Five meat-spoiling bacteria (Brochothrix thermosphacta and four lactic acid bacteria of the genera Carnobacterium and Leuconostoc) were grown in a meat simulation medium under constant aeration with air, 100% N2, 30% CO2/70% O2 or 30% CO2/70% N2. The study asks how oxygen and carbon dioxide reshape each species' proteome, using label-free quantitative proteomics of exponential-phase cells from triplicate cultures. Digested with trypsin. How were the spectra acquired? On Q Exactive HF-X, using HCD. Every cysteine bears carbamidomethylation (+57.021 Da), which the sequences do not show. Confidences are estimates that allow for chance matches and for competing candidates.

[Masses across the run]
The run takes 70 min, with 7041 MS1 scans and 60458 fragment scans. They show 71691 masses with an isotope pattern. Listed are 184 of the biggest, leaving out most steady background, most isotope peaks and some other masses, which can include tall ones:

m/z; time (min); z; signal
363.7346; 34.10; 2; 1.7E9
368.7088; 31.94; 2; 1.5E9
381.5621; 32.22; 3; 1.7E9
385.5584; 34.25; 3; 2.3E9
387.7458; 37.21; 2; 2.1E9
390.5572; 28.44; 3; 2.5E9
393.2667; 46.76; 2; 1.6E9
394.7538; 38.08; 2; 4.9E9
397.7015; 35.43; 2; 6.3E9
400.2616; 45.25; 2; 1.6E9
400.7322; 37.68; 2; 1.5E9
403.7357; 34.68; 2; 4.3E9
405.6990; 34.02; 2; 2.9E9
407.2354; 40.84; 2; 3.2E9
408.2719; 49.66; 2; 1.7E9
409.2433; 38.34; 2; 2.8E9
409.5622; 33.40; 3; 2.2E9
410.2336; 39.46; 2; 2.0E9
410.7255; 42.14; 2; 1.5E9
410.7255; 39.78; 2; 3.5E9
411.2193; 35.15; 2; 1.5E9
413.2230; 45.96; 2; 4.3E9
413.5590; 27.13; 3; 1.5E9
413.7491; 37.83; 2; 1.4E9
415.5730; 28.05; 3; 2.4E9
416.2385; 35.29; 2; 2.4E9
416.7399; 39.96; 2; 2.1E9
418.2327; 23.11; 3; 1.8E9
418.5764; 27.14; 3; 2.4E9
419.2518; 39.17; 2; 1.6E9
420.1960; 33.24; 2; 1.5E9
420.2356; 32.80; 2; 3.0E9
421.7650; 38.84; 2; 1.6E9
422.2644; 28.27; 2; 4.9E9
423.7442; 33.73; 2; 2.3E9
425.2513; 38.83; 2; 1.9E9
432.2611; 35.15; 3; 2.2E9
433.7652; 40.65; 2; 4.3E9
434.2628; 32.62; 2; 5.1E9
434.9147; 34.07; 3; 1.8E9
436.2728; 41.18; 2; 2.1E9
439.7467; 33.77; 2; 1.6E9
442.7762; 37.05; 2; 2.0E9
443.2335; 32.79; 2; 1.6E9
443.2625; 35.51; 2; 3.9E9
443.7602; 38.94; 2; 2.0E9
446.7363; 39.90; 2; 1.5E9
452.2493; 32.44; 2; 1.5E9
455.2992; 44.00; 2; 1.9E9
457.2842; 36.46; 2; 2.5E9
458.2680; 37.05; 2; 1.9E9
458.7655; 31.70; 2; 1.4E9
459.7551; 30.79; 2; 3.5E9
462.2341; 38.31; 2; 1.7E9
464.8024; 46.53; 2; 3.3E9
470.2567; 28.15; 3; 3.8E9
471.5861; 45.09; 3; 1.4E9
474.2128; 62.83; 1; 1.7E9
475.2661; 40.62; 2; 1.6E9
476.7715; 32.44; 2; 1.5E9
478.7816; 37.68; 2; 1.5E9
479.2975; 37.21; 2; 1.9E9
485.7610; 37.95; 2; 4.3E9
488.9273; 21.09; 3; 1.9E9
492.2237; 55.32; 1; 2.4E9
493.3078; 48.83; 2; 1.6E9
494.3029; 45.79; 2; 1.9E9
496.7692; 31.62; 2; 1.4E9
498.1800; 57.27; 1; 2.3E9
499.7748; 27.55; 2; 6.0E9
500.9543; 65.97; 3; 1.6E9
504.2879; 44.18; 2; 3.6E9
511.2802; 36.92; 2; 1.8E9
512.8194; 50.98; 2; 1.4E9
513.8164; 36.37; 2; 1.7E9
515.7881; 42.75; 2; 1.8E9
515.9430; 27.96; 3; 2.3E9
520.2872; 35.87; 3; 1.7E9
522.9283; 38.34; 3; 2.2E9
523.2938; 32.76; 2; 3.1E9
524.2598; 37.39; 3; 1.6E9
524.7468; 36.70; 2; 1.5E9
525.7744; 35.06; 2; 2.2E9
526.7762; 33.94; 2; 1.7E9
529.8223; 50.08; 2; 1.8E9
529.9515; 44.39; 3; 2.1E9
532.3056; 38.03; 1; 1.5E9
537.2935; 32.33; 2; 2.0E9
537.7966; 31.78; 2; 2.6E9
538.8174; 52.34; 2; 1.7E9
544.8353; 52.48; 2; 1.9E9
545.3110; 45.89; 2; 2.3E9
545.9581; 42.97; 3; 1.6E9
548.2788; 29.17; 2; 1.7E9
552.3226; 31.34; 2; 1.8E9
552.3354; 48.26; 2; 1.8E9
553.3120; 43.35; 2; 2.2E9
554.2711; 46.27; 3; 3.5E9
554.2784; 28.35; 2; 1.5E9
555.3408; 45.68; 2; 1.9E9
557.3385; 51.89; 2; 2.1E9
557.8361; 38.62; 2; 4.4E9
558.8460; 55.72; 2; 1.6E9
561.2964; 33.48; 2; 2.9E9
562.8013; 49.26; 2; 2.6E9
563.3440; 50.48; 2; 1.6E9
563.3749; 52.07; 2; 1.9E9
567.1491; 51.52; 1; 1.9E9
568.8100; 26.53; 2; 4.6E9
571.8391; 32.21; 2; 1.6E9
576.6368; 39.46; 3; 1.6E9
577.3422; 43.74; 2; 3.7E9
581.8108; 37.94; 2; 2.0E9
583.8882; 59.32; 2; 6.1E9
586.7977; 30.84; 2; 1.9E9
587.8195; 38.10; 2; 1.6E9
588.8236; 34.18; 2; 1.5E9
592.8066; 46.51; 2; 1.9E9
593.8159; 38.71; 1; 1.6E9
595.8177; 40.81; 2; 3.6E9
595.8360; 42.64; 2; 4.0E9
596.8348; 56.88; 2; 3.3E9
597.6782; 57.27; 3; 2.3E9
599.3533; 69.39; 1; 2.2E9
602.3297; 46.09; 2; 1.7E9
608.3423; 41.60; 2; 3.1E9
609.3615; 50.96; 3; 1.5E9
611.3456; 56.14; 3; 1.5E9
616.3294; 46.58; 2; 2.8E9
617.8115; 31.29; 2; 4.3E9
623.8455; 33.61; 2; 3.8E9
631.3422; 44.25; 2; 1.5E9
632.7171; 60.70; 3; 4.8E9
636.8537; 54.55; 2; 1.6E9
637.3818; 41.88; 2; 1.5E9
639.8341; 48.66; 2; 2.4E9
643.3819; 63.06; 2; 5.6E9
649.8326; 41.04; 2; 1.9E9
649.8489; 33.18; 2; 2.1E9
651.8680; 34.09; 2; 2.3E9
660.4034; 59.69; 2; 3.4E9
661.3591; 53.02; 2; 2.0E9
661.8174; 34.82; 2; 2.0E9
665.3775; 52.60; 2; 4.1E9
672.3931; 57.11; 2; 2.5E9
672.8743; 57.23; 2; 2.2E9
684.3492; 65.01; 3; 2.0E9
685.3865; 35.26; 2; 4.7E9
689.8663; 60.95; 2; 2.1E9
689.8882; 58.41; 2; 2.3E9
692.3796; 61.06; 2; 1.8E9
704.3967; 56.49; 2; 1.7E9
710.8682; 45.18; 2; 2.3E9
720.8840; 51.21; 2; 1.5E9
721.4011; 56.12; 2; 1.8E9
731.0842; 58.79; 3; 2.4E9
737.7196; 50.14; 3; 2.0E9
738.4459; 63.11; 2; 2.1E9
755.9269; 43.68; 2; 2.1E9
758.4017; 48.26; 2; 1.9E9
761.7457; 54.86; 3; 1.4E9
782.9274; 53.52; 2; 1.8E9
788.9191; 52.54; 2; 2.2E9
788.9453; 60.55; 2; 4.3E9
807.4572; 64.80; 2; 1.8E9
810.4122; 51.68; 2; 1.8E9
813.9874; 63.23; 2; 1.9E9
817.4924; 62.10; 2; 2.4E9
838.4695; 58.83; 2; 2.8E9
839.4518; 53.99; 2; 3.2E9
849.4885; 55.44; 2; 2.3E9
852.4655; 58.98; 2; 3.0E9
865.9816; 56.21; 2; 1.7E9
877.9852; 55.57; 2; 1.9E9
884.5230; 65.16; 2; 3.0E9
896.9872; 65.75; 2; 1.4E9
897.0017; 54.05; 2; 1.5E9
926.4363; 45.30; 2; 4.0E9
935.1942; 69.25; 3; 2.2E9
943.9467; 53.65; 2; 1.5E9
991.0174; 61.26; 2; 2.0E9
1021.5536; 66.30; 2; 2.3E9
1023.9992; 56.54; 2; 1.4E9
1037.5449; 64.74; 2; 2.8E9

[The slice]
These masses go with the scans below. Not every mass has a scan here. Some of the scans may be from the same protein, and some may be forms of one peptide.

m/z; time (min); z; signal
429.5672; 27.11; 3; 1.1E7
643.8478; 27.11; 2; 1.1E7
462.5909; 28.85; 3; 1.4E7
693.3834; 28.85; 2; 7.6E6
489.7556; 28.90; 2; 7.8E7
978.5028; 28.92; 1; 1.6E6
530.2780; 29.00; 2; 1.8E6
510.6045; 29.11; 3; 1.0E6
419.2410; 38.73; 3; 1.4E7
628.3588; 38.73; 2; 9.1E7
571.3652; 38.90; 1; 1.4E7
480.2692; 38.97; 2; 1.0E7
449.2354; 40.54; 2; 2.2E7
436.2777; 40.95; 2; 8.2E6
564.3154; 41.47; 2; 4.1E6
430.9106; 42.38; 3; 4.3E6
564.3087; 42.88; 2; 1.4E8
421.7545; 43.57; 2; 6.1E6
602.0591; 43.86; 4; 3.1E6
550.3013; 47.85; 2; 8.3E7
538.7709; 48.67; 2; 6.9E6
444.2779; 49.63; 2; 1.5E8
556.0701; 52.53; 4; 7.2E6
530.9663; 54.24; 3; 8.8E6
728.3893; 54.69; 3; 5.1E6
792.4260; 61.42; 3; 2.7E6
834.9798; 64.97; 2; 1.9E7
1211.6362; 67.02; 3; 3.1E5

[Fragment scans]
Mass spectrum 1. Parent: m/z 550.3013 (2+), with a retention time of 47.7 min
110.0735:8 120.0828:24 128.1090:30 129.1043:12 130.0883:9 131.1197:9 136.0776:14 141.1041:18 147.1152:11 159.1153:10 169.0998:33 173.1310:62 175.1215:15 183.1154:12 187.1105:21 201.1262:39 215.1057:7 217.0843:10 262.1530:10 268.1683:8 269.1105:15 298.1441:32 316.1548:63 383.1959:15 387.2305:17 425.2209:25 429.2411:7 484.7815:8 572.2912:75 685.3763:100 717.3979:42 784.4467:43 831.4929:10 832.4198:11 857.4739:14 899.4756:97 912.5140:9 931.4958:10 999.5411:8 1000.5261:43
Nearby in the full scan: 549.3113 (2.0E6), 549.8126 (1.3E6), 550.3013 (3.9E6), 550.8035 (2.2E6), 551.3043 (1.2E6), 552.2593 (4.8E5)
Fragment ions: 685.3763 (y5); 899.4756 (y7); 572.2912 (y4); 316.1548 (b3); 173.1310 (a2); 1000.5261 (y8); 784.4467 (y6); 201.1262 (b2); 298.1441 (b3-H2O); 425.2209 (y3); 120.0828 (immonium F); 187.1105 (int. DV-CO); 175.1215 (y1); 136.0776 (immonium Y); 183.1154 (b2-H2O); 262.1530 (y2); 217.0843 (int. TD); 215.1057 (int. DV); 429.2411 (int. TDVL)
Match: VTDVLFYSR [0.99]
Protein: Beta sliding clamp (dnaN, A0A2X0S664)

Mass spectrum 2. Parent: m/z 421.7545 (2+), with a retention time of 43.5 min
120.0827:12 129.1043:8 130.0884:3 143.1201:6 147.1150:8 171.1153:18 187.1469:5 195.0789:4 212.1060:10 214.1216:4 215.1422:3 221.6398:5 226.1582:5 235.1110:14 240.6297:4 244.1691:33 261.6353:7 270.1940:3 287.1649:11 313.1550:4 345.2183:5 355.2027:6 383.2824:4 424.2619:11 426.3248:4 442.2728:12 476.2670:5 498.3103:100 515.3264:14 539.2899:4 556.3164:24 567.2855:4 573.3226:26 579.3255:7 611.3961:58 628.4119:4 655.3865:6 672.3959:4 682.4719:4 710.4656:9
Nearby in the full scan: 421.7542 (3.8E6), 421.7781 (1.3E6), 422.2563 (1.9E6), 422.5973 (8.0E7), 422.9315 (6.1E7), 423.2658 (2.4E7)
Fragment ions: 573.3226 (y5); 171.1153 (b2); 120.0827 (immonium F); 287.1649 (y5++); 143.1201 (a2); 476.2670 (y4); 672.3959 (y6)
Match: VAVPFGPR [0.90]
Protein: Replication restart protein PriA (priA, A0A1D2LDI7)
Probably co-isolated: RLIDIVNPTPK (3+), giving 147.1150 (y1); 244.1691 (y2); 270.1940 (b2); 345.2183 (y3); 383.2824 (b3); 442.2728 (y4); 498.3103 (b4); 556.3164 (y5); 611.3961 (b5); 655.3865 (y6); 710.4656 (b6)

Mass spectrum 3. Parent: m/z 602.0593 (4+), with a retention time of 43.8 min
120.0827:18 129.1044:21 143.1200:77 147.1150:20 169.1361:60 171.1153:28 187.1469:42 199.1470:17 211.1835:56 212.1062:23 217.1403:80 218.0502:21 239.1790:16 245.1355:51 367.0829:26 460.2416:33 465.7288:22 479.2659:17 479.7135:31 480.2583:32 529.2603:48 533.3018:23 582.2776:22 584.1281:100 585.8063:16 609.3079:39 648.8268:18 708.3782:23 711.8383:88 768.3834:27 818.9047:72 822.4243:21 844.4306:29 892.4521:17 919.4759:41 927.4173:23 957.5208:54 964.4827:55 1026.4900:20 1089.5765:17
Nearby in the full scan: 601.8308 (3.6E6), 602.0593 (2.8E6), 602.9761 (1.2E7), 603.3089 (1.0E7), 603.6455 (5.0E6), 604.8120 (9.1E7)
Fragment ions: 529.2603 (b9++); 919.4759 (y8); 609.3079 (y5); 460.2416 (y8++); 480.2583 (y4); 708.3782 (y6); 822.4243 (y7); 648.8268 (b12-H2O++); 120.0827 (immonium F); 585.8063 (b10++)
Match: AQHHQCPVVLGSATPNVESFAR [0.90]
Protein: Replication restart protein PriA (priA, A0A1D2LDI7)

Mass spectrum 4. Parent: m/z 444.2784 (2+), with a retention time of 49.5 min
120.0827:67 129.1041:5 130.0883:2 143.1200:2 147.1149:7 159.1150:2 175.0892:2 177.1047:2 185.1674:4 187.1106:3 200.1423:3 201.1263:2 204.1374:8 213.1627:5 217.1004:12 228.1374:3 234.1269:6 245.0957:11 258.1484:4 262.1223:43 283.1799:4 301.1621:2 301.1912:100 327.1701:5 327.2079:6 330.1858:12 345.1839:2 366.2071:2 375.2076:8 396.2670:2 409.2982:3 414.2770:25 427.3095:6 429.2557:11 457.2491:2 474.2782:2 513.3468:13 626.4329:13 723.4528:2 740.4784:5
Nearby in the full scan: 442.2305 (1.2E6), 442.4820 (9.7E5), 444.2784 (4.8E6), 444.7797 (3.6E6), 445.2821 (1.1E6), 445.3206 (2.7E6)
Fragment ions: 301.1912 (y3); 120.0827 (immonium F); 262.1223 (b2); 414.2770 (y4); 626.4329 (y6); 513.3468 (y5); 245.0957 (b2-NH3); 204.1374 (y2); 375.2076 (b3); 147.1149 (y1); 234.1269 (a2); 327.2079 (int. NIV); 740.4784 (y7); 213.1627 (int. IV); 129.1041 (y1-H2O); 185.1674 (int. IV-CO); 283.1799 (y3-H2O); 200.1423 (int. NI-CO); 228.1374 (int. NI); 187.1106 (y2-NH3); 396.2670 (y4-H2O); 723.4528 (y7-NH3); 457.2491 (b4-NH3); 130.0883 (y1-NH3); 474.2782 (b4)
Match: FNIVIPGK [0.99]
Protein: Beta sliding clamp (dnaN, A0A2X0S664)

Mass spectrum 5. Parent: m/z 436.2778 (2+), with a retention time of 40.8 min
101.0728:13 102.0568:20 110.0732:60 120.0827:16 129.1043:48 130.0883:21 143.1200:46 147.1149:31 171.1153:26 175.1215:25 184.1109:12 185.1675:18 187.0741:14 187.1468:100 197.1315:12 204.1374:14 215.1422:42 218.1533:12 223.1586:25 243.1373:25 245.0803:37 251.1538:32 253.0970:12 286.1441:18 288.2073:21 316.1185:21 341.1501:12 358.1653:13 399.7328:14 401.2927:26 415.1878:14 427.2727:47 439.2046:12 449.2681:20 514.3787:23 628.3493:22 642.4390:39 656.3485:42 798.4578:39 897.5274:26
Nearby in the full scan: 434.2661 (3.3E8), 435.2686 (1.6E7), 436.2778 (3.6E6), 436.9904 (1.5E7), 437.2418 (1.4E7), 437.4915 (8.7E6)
Fragment ions: 427.2727 (parent-H2O++); 642.4390 (y6); 401.2927 (y3); 175.1215 (y1); 514.3787 (y4); 288.2073 (y2); 101.0728 (a1); 341.1501 (b4-NH3)
Match: QTGALILR [0.75] or SAAQIILR [0.25]
More than one peptide fits the precursor and some of the fragments.
Protein: D-amino acid oxidase (dadA, A0A2X0QJ37), if the peptide is right

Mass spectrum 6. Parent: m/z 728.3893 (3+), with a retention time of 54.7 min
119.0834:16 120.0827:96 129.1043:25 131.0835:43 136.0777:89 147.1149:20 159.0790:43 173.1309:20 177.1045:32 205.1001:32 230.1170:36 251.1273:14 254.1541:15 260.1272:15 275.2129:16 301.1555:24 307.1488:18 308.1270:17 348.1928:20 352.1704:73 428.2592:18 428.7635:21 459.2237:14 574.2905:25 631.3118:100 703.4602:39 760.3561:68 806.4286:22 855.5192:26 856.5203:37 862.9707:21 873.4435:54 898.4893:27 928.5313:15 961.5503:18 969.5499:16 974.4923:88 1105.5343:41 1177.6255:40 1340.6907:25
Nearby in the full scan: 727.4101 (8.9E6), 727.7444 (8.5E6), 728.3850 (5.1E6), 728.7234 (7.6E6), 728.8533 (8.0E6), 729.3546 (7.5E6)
Fragment ions: 120.0827 (immonium F); 136.0777 (immonium Y); 131.0835 (a2); 159.0790 (b2); 1177.6255 (y10); 703.4602 (y6); 898.4893 (y16++); 1340.6907 (y11); 129.1043 (y1-H2O); 301.1555 (int. ATQ); 806.4286 (y14++); 862.9707 (y15++); 147.1149 (y1); 961.5503 (y8); 275.2129 (y2); 260.1272 (b3); 459.2237 (b5)
Match: SATQAIASLYSEEEPAFLKK [0.99]
Protein: MapZ extracellular domain-containing protein (BTBSAS_10020, A0A2X0QWI5)
Probably co-isolated: GFFMTLEGPEGSGK (2+), giving 205.1001 (b2); 348.1928 (y4); 352.1704 (b3); 574.2905 (y6); 631.3118 (y7); 760.3561 (y8); 873.4435 (y9); 974.4923 (y10); 1105.5343 (y11)

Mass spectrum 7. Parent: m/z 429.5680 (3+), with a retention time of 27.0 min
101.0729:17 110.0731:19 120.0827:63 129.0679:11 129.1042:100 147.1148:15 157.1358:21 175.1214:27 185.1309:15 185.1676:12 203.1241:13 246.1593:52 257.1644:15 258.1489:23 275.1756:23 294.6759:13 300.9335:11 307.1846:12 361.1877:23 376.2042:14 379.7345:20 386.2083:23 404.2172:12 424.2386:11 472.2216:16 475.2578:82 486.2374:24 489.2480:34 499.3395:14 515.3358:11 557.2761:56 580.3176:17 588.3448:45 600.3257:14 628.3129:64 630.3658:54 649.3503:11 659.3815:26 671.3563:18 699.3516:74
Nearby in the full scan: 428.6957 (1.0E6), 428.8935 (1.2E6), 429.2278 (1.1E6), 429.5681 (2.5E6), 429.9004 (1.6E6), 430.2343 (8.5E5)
Fragment ions: 129.1042 (y1-H2O); 475.2578 (y4); 699.3516 (b7); 628.3129 (b6); 557.2761 (b5); 588.3448 (y5); 659.3815 (y6); 486.2374 (b4); 258.1489 (y2-NH3); 275.1756 (y2); 386.2083 (y3-H2O); 157.1358 (int. AL-CO); 671.3563 (a7); 101.0729 (immonium Q); 257.1644 (y2-H2O); 185.1309 (int. AL); 147.1148 (y1); 294.6759 (y5++); 404.2172 (y3)
Match: AREEAAALAEQK [0.99]
Protein: MapZ extracellular domain-containing protein (BTBSAS_10020, A0A2X0QWI5)

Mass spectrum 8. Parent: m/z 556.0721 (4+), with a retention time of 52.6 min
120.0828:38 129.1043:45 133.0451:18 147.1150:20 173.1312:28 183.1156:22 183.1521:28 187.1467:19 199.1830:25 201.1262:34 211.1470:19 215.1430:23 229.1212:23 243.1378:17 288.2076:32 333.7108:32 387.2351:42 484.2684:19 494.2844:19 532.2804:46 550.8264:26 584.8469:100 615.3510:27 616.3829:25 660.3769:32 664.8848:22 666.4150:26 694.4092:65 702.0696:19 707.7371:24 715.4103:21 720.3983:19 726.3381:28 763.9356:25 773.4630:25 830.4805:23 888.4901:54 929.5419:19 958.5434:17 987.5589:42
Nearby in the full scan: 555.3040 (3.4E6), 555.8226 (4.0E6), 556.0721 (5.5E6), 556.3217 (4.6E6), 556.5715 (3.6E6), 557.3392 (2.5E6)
Fragment ions: 694.4092 (b6); 888.4901 (y7); 532.2804 (y4); 987.5589 (y8); 387.2351 (y6++); 201.1262 (int. TV); 660.3769 (y5); 288.2076 (y2); 173.1312 (int. TV-CO); 183.1521 (int. PL-CO); 615.3510 (y10++); 666.4150 (a6); 550.8264 (y9++); 773.4630 (y6); 763.9356 (y13++); 707.7371 (y18+++); 215.1430 (int. EI-CO); 229.1212 (int. VE); 664.8848 (y11++); 183.1156 (int. TV-H2O); 715.4103 (y12++); 484.2684 (b4); 494.2844 (y8++); 211.1470 (int. PL); 243.1378 (int. EI)
Match: VNNRPLPTVEIVDLKDELR at M+1 [0.99]
Protein: Replication restart protein PriA (priA, A0A1D2LDI7)

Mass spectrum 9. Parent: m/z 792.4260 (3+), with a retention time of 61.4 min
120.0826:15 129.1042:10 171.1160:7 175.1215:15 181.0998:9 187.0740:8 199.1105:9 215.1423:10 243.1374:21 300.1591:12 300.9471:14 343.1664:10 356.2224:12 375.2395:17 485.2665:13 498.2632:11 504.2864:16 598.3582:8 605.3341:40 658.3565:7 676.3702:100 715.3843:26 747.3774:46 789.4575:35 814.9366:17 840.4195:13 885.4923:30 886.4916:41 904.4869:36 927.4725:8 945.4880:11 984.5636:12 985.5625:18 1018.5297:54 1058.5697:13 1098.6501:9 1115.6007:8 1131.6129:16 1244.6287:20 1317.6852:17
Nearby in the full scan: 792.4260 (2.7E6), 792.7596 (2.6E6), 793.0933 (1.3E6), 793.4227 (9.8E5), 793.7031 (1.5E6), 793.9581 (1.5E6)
Fragment ions: 676.3702 (y6); 1018.5297 (y9); 747.3774 (b7); 605.3341 (y5); 904.4869 (y8); 789.4575 (y7); 243.1374 (int. EL); 1244.6287 (b12); 375.2395 (y3); 1317.6852 (y12); 814.9366 (y15++); 1131.6129 (y10); 504.2864 (y4); 175.1215 (y1); 120.0826 (immonium F); 1058.5697 (b10); 300.1591 (int. DLA); 945.4880 (b9); 498.2632 (int. PTIGE); 215.1423 (int. TI); 343.1664 (int. LND); 181.0998 (int. PT-H2O); 199.1105 (int. PT); 1115.6007 (b11); 927.4725 (b9-H2O); 187.0740 (int. GE); 171.1160 (int. IG); 658.3565 (y6-H2O)
Match: GKDFDLAPTIGELNDIATESLR [0.90]
Protein: D-amino acid oxidase (dadA, A0A2X0QJ37)

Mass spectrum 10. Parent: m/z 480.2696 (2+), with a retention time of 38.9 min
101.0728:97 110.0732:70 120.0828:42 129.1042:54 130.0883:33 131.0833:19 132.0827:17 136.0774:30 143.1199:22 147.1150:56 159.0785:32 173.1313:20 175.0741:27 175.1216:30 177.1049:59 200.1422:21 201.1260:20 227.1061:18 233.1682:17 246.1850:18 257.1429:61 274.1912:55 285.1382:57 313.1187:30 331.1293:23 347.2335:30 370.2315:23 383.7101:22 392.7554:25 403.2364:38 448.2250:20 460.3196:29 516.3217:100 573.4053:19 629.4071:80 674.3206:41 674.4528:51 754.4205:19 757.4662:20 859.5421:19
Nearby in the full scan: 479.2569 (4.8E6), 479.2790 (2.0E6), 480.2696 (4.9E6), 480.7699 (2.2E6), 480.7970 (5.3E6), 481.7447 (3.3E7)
Fragment ions: 516.3217 (y4); 101.0728 (immonium Q); 629.4071 (y5); 274.1912 (y2); 403.2364 (y3); 175.1216 (y1); 313.1187 (b3-H2O); 175.0741 (a2); 370.2315 (y6-H2O++); 331.1293 (b3); 757.4662 (y6)
Match: DSQIIEVR [0.99]
Protein: D-amino acid oxidase (dadA, A0A2X0QJ37)
Probably co-isolated: TGQTILTVK (2+), giving 147.1150 (y1); 159.0785 (b2); 246.1850 (y2); 347.2335 (y3); 460.3196 (y4); 573.4053 (y5); 674.4528 (y6); 859.5421 (y8)

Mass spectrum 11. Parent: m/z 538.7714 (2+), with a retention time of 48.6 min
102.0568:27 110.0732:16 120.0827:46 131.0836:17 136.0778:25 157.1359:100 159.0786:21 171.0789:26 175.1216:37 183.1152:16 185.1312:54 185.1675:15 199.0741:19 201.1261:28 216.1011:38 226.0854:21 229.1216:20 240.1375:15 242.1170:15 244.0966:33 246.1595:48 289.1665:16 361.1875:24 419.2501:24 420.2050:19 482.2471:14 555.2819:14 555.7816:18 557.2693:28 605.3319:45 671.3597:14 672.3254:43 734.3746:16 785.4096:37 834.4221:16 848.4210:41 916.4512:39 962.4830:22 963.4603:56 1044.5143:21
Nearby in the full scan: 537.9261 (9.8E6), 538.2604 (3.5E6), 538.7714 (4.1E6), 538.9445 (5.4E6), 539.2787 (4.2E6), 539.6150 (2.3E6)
Fragment ions: 605.3319 (y4); 848.4210 (y6); 175.1216 (y1); 201.1261 (a2); 102.0568 (immonium E); 419.2501 (y3); 229.1216 (b2); 734.3746 (y5)
Match: LDNEWMIR [0.99]
Protein: MapZ extracellular domain-containing protein (BTBSAS_10020, A0A2X0QWI5)

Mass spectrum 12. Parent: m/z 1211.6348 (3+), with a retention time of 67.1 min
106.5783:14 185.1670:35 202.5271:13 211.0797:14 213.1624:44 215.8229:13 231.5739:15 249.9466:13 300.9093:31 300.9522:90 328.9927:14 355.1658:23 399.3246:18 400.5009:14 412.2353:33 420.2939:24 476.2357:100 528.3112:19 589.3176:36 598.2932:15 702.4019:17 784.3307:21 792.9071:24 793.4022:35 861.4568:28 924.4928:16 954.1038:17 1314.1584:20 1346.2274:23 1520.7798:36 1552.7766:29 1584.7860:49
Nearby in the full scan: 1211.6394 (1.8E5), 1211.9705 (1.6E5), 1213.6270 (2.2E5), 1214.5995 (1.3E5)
Fragment ions: 476.2357 (y4); 1584.7860 (y13); 213.1624 (b2); 589.3176 (y5); 793.4022 (y13++ 13C); 185.1670 (a2); 412.2353 (y4-CH4SO); 792.9071 (y13++); 355.1658 (int. PEQ); 784.3307 (int. PEQWQD); 528.3112 (b5); 702.4019 (y6)
Match: VIVDTPAMTVDRPFDYLIPEQWQDVILPGM[Oxidation]R at M+2 [0.45] or VIVDTPAMTVDRPFDYLIPEQWQDVILP[Oxidation]GMR at M+2 [0.15]
The doubt is over which residue is modified.
Protein: Replication restart protein PriA (priA, A0A1D2LDI7), if the peptide is right

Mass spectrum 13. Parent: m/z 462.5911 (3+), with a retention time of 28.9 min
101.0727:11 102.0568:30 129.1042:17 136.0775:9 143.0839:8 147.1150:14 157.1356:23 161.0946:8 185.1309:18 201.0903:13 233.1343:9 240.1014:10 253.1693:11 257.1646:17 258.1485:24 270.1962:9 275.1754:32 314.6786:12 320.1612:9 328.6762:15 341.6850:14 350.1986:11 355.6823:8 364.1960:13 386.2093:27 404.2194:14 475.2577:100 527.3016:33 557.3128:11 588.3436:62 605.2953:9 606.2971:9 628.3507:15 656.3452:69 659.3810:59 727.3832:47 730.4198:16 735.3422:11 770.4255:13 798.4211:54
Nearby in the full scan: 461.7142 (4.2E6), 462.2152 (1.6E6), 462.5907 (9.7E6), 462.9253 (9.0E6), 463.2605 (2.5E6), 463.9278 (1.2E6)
Fragment ions: 475.2577 (y4); 656.3452 (b5); 588.3436 (y5); 659.3810 (y6); 798.4211 (b7); 727.3832 (b6); 527.3016 (b4); 275.1754 (y2); 102.0568 (immonium E); 386.2093 (y3-H2O); 258.1485 (y2-NH3); 157.1356 (int. AL-CO); 185.1309 (int. AL); 129.1042 (y1-H2O); 257.1646 (y2-H2O); 730.4198 (y7); 328.6762 (b5++); 628.3507 (a5); 404.2194 (y3); 147.1150 (y1); 770.4255 (a7); 364.1960 (b6++); 201.0903 (int. EA); 253.1693 (b2-NH3); 101.0727 (immonium Q); 270.1962 (b2); 320.1612 (b5-NH3++); 143.0839 (int. AA); 355.6823 (b6-NH3++)
Match: LREQEAALAEQK [0.99]
Protein: MapZ extracellular domain-containing protein (BTBSAS_10020, A0A2X0QWI5)

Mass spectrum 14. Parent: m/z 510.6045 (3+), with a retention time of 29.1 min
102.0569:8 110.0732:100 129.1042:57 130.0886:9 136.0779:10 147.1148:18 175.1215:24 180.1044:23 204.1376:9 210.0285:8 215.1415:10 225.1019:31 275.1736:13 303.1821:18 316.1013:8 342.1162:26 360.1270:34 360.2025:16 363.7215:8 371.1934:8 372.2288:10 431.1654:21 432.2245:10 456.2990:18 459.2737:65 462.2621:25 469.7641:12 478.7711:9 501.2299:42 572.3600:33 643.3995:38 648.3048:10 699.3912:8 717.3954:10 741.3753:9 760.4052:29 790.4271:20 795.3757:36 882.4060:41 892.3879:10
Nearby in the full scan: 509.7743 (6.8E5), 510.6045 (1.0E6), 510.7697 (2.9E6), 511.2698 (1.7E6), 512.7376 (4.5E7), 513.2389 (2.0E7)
Fragment ions: 795.3757 (b8-NH3); 147.1148 (y1); 130.0886 (y1-NH3); 741.3753 (b7)
Match: AREQANAAEAAVEAK at M+1 [0.45]
Protein: MapZ extracellular domain-containing protein (BTBSAS_10020, A0A2X0QWI5), if the peptide is right

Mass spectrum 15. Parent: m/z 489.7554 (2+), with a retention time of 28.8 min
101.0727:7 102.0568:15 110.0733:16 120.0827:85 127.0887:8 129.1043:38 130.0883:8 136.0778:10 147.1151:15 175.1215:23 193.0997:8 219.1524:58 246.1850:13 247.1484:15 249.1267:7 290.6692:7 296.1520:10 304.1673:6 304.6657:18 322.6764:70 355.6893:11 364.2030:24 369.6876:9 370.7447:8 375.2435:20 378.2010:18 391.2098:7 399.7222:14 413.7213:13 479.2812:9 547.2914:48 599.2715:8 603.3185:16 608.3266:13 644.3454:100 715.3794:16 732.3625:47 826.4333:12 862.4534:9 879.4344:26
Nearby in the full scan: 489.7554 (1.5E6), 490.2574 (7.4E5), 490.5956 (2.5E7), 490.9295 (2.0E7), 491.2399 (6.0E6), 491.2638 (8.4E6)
Fragment ions: 120.0827 (immonium F); 219.1524 (a2); 732.3625 (y6); 129.1043 (y1-H2O); 879.4344 (y7); 603.3185 (y5); 247.1484 (b2); 102.0568 (immonium E); 147.1151 (y1); 246.1850 (y2); 130.0883 (y1-NH3); 101.0727 (immonium Q)
Match: VFENQDVK [0.99]
Protein: Beta sliding clamp (dnaN, A0A2X0S664)
Probably co-isolated: KVNHEFAPGDTVR (3+), giving 175.1215 (y1); 375.2435 (y3); 479.2812 (b4); 547.2914 (y5); 608.3266 (b5); 644.3454 (y6); 715.3794 (y7); 826.4333 (b7); 862.4534 (y8)

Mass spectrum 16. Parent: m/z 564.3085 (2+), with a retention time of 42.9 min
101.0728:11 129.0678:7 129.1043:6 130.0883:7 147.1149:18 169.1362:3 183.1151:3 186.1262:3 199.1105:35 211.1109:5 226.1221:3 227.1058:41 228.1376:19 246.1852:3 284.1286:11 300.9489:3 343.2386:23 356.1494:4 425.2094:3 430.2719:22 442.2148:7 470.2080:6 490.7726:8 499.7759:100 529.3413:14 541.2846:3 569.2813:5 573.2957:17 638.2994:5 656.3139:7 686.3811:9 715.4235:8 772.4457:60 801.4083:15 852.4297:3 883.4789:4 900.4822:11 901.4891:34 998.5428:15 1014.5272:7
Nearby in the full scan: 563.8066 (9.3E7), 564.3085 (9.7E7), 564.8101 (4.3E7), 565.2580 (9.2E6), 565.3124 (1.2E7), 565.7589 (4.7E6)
Fragment ions: 228.1376 (b2); 147.1149 (y1); 573.2957 (y5); 801.4083 (y7); 900.4822 (y8); 686.3811 (y6); 130.0883 (y1-NH3); 1014.5272 (y9); 129.1043 (y1-H2O); 211.1109 (b2-NH3); 425.2094 (b4-NH3)
Match: INVDLPEEAK [0.99]
Protein: Beta sliding clamp (dnaN, A0A2X0S664)
Probably co-isolated: GAPEGWVSPVK (2+), giving 129.0678 (b2); 226.1221 (b3); 246.1852 (y2); 343.2386 (y3); 430.2719 (y4); 529.3413 (y5); 715.4235 (y6); 772.4457 (y7); 901.4891 (y8); 998.5428 (y9)

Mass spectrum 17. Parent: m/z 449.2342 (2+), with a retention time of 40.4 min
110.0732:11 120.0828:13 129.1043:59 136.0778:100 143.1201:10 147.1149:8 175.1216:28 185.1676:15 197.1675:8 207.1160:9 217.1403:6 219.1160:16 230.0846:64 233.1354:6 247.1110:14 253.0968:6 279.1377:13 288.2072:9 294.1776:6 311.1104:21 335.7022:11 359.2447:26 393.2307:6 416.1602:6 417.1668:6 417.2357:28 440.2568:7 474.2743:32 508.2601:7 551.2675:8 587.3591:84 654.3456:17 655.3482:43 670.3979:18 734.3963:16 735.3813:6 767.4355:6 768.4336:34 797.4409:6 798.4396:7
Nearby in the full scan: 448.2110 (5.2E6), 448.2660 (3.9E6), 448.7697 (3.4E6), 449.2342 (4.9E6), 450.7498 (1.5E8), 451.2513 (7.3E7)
Fragment ions: 136.0778 (immonium Y); 587.3591 (y5); 474.2743 (y4); 417.2357 (parent-CH4SO++); 175.1216 (y1); 359.2447 (y3); 311.1104 (b2); 670.3979 (y6-CH4SO); 734.3963 (y6); 247.1110 (b2-CH4SO); 288.2072 (y2)
Match: YM[Oxidation]IDALR [0.99]
Protein: Beta sliding clamp (dnaN, A0A2X0S664)

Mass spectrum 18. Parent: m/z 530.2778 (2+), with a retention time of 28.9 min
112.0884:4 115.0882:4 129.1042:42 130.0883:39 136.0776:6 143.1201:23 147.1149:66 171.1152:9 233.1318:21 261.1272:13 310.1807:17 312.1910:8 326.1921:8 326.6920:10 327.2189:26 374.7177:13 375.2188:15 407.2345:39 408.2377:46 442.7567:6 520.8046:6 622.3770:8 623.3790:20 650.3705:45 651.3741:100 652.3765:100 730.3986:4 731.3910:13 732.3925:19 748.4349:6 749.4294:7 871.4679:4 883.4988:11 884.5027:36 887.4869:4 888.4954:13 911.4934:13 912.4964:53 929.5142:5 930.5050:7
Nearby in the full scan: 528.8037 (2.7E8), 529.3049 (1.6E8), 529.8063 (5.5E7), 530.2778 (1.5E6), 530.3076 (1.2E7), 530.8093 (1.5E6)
Fragment ions: 147.1149 (y1); 912.4964 (y9-H2O); 130.0883 (y1-NH3); 930.5050 (y9); 730.3986 (y7)
Match: EEAAALAEQK [0.90]
Protein: MapZ extracellular domain-containing protein (BTBSAS_10020, A0A2X0QWI5)

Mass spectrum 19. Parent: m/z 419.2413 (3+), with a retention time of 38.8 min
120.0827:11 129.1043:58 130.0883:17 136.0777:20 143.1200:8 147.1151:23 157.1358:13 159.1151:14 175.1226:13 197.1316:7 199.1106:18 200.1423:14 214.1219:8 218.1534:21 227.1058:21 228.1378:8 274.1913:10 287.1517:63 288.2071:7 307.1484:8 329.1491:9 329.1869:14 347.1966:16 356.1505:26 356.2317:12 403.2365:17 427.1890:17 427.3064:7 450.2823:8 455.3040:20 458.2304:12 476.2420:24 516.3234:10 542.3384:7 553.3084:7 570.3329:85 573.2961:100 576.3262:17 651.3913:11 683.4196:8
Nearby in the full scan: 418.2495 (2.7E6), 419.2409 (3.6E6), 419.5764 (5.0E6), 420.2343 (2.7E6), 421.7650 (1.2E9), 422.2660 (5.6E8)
Against scan 16, the neutral mass is about 128.10 Da heavier. The peaks in common include that scan's y1 and y5. Shifted by that mass: scan 16's b2 to 356.2317 (b3 here).
Fragment ions: 573.2961 (y5); 570.3329 (b5); 287.1517 (y5++); 129.1043 (y1-H2O); 356.1505 (int. PEE); 476.2420 (y4); 147.1151 (y1); 227.1058 (int. PE); 218.1534 (y2); 455.3040 (b4); 199.1106 (int. PE-CO); 427.1890 (int. PEEA); 130.0883 (y1-NH3); 347.1966 (y3); 329.1869 (y3-H2O); 200.1423 (y2-H2O); 458.2304 (y4-H2O); 356.2317 (b3); 329.1491 (int. NVD); 228.1378 (int. IN); 683.4196 (b6); 214.1219 (int. NV); 542.3384 (a5); 553.3084 (b5-NH3); 427.3064 (a4)
Match: KINVDLPEEAK [0.99]
Protein: Beta sliding clamp (dnaN, A0A2X0S664)

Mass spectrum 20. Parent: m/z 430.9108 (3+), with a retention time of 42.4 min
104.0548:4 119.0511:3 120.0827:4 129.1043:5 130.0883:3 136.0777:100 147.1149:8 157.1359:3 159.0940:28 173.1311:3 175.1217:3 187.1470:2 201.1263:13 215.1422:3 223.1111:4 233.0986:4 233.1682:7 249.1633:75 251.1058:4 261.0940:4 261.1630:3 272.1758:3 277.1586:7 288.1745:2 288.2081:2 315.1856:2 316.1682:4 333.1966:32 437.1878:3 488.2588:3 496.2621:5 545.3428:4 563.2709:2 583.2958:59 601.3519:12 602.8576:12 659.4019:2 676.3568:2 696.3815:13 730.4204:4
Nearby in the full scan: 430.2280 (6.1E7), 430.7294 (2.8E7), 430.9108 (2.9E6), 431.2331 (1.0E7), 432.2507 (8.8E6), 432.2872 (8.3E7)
Fragment ions: 147.1149 (y1); 104.0548 (immonium M); 215.1422 (a2); 130.0883 (y1-NH3)
Match: IETILAMDEKK [0.55] or TTLAKNVGETEK [0.05]
More than one peptide fits the precursor and some of the fragments.
Protein: MapZ extracellular domain-containing protein (BTBSAS_10020, A0A2X0QWI5), if the peptide is right

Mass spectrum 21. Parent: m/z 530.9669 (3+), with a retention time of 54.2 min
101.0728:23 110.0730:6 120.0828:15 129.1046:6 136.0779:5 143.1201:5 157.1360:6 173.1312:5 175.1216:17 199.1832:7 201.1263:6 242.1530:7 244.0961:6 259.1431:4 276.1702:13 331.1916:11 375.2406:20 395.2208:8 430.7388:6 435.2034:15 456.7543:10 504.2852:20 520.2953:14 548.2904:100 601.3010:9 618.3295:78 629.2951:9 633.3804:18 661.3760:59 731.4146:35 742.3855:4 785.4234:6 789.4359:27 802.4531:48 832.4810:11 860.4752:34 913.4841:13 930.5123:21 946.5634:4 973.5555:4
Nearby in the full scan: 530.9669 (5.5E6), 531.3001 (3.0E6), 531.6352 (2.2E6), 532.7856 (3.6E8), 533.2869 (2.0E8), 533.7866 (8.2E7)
Fragment ions: 548.2904 (b4); 618.3295 (y5); 661.3760 (b5); 802.4531 (y7); 731.4146 (y6); 860.4752 (b7); 789.4359 (b6); 101.0728 (immonium Q); 930.5123 (y8); 504.2852 (y4); 375.2406 (y3); 633.3804 (a5); 175.1216 (y1); 435.2034 (b3); 520.2953 (a4); 276.1702 (y2); 913.4841 (y8-NH3); 331.1916 (b5++); 832.4810 (a7); 456.7543 (y8-H2O++); 601.3010 (y5-NH3); 395.2208 (b6++); 242.1530 (int. IQ); 201.1263 (int. VT); 430.7388 (b7++); 244.0961 (int. NE); 785.4234 (y7-NH3); 173.1312 (int. VT-CO); 136.0779 (immonium Y); 259.1431 (y2-NH3); 973.5555 (b8)
Match: RDYLIQALNEVTR [0.99]
Protein: Beta sliding clamp (dnaN, A0A2X0S664)

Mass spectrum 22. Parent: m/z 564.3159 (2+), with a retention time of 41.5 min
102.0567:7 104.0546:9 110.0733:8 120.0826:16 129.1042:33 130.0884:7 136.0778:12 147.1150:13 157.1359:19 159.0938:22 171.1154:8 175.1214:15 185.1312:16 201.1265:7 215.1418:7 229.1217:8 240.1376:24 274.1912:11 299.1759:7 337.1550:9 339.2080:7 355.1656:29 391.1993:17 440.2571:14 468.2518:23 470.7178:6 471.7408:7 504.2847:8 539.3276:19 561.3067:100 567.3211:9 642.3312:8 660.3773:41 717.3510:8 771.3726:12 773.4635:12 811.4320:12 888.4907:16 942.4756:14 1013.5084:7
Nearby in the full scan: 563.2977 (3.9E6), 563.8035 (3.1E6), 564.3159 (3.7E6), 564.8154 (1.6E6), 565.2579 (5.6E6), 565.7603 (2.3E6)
Fragment ions: 561.3067 (y5); 660.3773 (y6); 355.1656 (b3); 240.1376 (b2); 468.2518 (b4); 539.3276 (a5); 391.1993 (y3); 888.4907 (y8); 175.1214 (y1); 440.2571 (a4); 773.4635 (y7); 567.3211 (b5); 337.1550 (b3-H2O); 171.1154 (int. GL); 504.2847 (y4); 229.1217 (int. DL); 102.0567 (immonium E); 201.1265 (int. LS)
Match: [Gln->pyro-Glu]-QKDLVGLSER [0.99]
Protein: MapZ extracellular domain-containing protein (BTBSAS_10020, A0A2X0QWI5)

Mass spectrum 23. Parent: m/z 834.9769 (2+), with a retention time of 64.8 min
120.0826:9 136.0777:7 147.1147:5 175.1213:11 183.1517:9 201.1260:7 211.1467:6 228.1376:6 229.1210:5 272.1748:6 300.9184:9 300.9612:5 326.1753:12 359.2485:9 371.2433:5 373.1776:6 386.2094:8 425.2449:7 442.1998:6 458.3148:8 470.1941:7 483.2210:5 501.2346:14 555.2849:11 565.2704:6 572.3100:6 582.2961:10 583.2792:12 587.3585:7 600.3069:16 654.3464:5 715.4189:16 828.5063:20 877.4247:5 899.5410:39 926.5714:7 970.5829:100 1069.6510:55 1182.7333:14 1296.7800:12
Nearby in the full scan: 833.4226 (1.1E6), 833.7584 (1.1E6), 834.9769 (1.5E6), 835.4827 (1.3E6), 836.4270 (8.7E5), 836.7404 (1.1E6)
Fragment ions: 970.5829 (y9); 1069.6510 (y10); 899.5410 (y8); 828.5063 (y7); 600.3069 (b6); 715.4189 (y6); 1182.7333 (y11); 583.2792 (b6-NH3); 1296.7800 (y12); 175.1213 (y1); 582.2961 (b6-H2O); 359.2485 (y3); 458.3148 (y4); 386.2094 (int. GTNL); 470.1941 (b5-NH3); 587.3585 (y5); 201.1260 (int. EV-CO); 572.3100 (a6); 228.1376 (int. NL); 373.1776 (b4); 229.1210 (int. EV)
Match: VDGTNLVAALQEVALR [0.99]
Protein: D-amino acid oxidase (dadA, A0A2X0QJ37)

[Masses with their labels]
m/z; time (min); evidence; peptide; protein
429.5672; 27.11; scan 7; AREEAAALAEQK; MapZ extracellular domain-containing protein (A0A2X0QWI5)
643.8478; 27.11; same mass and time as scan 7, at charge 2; AREEAAALAEQK; MapZ extracellular domain-containing protein (A0A2X0QWI5)
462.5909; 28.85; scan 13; LREQEAALAEQK; MapZ extracellular domain-containing protein (A0A2X0QWI5)
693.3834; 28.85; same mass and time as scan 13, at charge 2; LREQEAALAEQK; MapZ extracellular domain-containing protein (A0A2X0QWI5)
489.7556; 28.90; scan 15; VFENQDVK; dnaN
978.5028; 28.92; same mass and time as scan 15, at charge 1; VFENQDVK; dnaN
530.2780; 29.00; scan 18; EEAAALAEQK; MapZ extracellular domain-containing protein (A0A2X0QWI5)
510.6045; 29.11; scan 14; AREQANAAEAAVEAK at M+1 (only a guess); MapZ extracellular domain-containing protein (A0A2X0QWI5), if the peptide is right
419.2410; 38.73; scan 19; KINVDLPEEAK; dnaN
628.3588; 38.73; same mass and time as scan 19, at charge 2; KINVDLPEEAK; dnaN
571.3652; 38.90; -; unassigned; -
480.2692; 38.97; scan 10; DSQIIEVR; dadA
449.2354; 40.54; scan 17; YM[Oxidation]IDALR; dnaN
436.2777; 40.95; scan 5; QTGALILR (uncertain); dadA, if the peptide is right
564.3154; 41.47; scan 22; [Gln->pyro-Glu]-QKDLVGLSER; MapZ extracellular domain-containing protein (A0A2X0QWI5)
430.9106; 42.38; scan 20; IETILAMDEKK (uncertain); MapZ extracellular domain-containing protein (A0A2X0QWI5), if the peptide is right
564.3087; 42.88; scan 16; INVDLPEEAK; dnaN
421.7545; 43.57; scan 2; VAVPFGPR; priA
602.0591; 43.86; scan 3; AQHHQCPVVLGSATPNVESFAR; priA
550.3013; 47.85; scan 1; VTDVLFYSR; dnaN
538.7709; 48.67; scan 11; LDNEWMIR; MapZ extracellular domain-containing protein (A0A2X0QWI5)
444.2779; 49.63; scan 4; FNIVIPGK; dnaN
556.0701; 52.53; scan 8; VNNRPLPTVEIVDLKDELR at M+1; priA
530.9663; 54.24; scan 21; RDYLIQALNEVTR; dnaN
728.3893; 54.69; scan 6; SATQAIASLYSEEEPAFLKK; MapZ extracellular domain-containing protein (A0A2X0QWI5)
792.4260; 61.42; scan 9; GKDFDLAPTIGELNDIATESLR; dadA
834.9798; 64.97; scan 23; VDGTNLVAALQEVALR; dadA
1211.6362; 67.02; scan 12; VIVDTPAMTVDRPFDYLIPEQWQDVILPGM[Oxidation]R at M+2 (only a guess); priA, if the peptide is right

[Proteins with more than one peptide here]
- Scans 1, 4, 15, 16, 17, 19 and 21: 7 peptides of Beta sliding clamp (dnaN, A0A2X0S664). These scans cover residues 7-19, 188-206, 235-243 and 334-348 of its 381 residues.
- Scans 2, 3 and 8: 3 peptides of Replication restart protein PriA (priA, A0A1D2LDI7). These scans cover residues 38-45, 414-435 and 450-468 of its 802 residues. Scan 12 may belong here too.
- Scans 6, 7, 11, 13, 18 and 22: 6 peptides of MapZ extracellular domain-containing protein (BTBSAS_10020, A0A2X0QWI5). These scans cover residues 69-88, 174-181, 206-215 and 266-289 of its 380 residues. Scans 14 and 20 may belong here too.
- Scans 9, 10 and 23: 3 peptides of D-amino acid oxidase (dadA, A0A2X0QJ37). These scans cover residues 151-166, 266-287 and 294-301 of its 371 residues. Scan 5 may belong here too.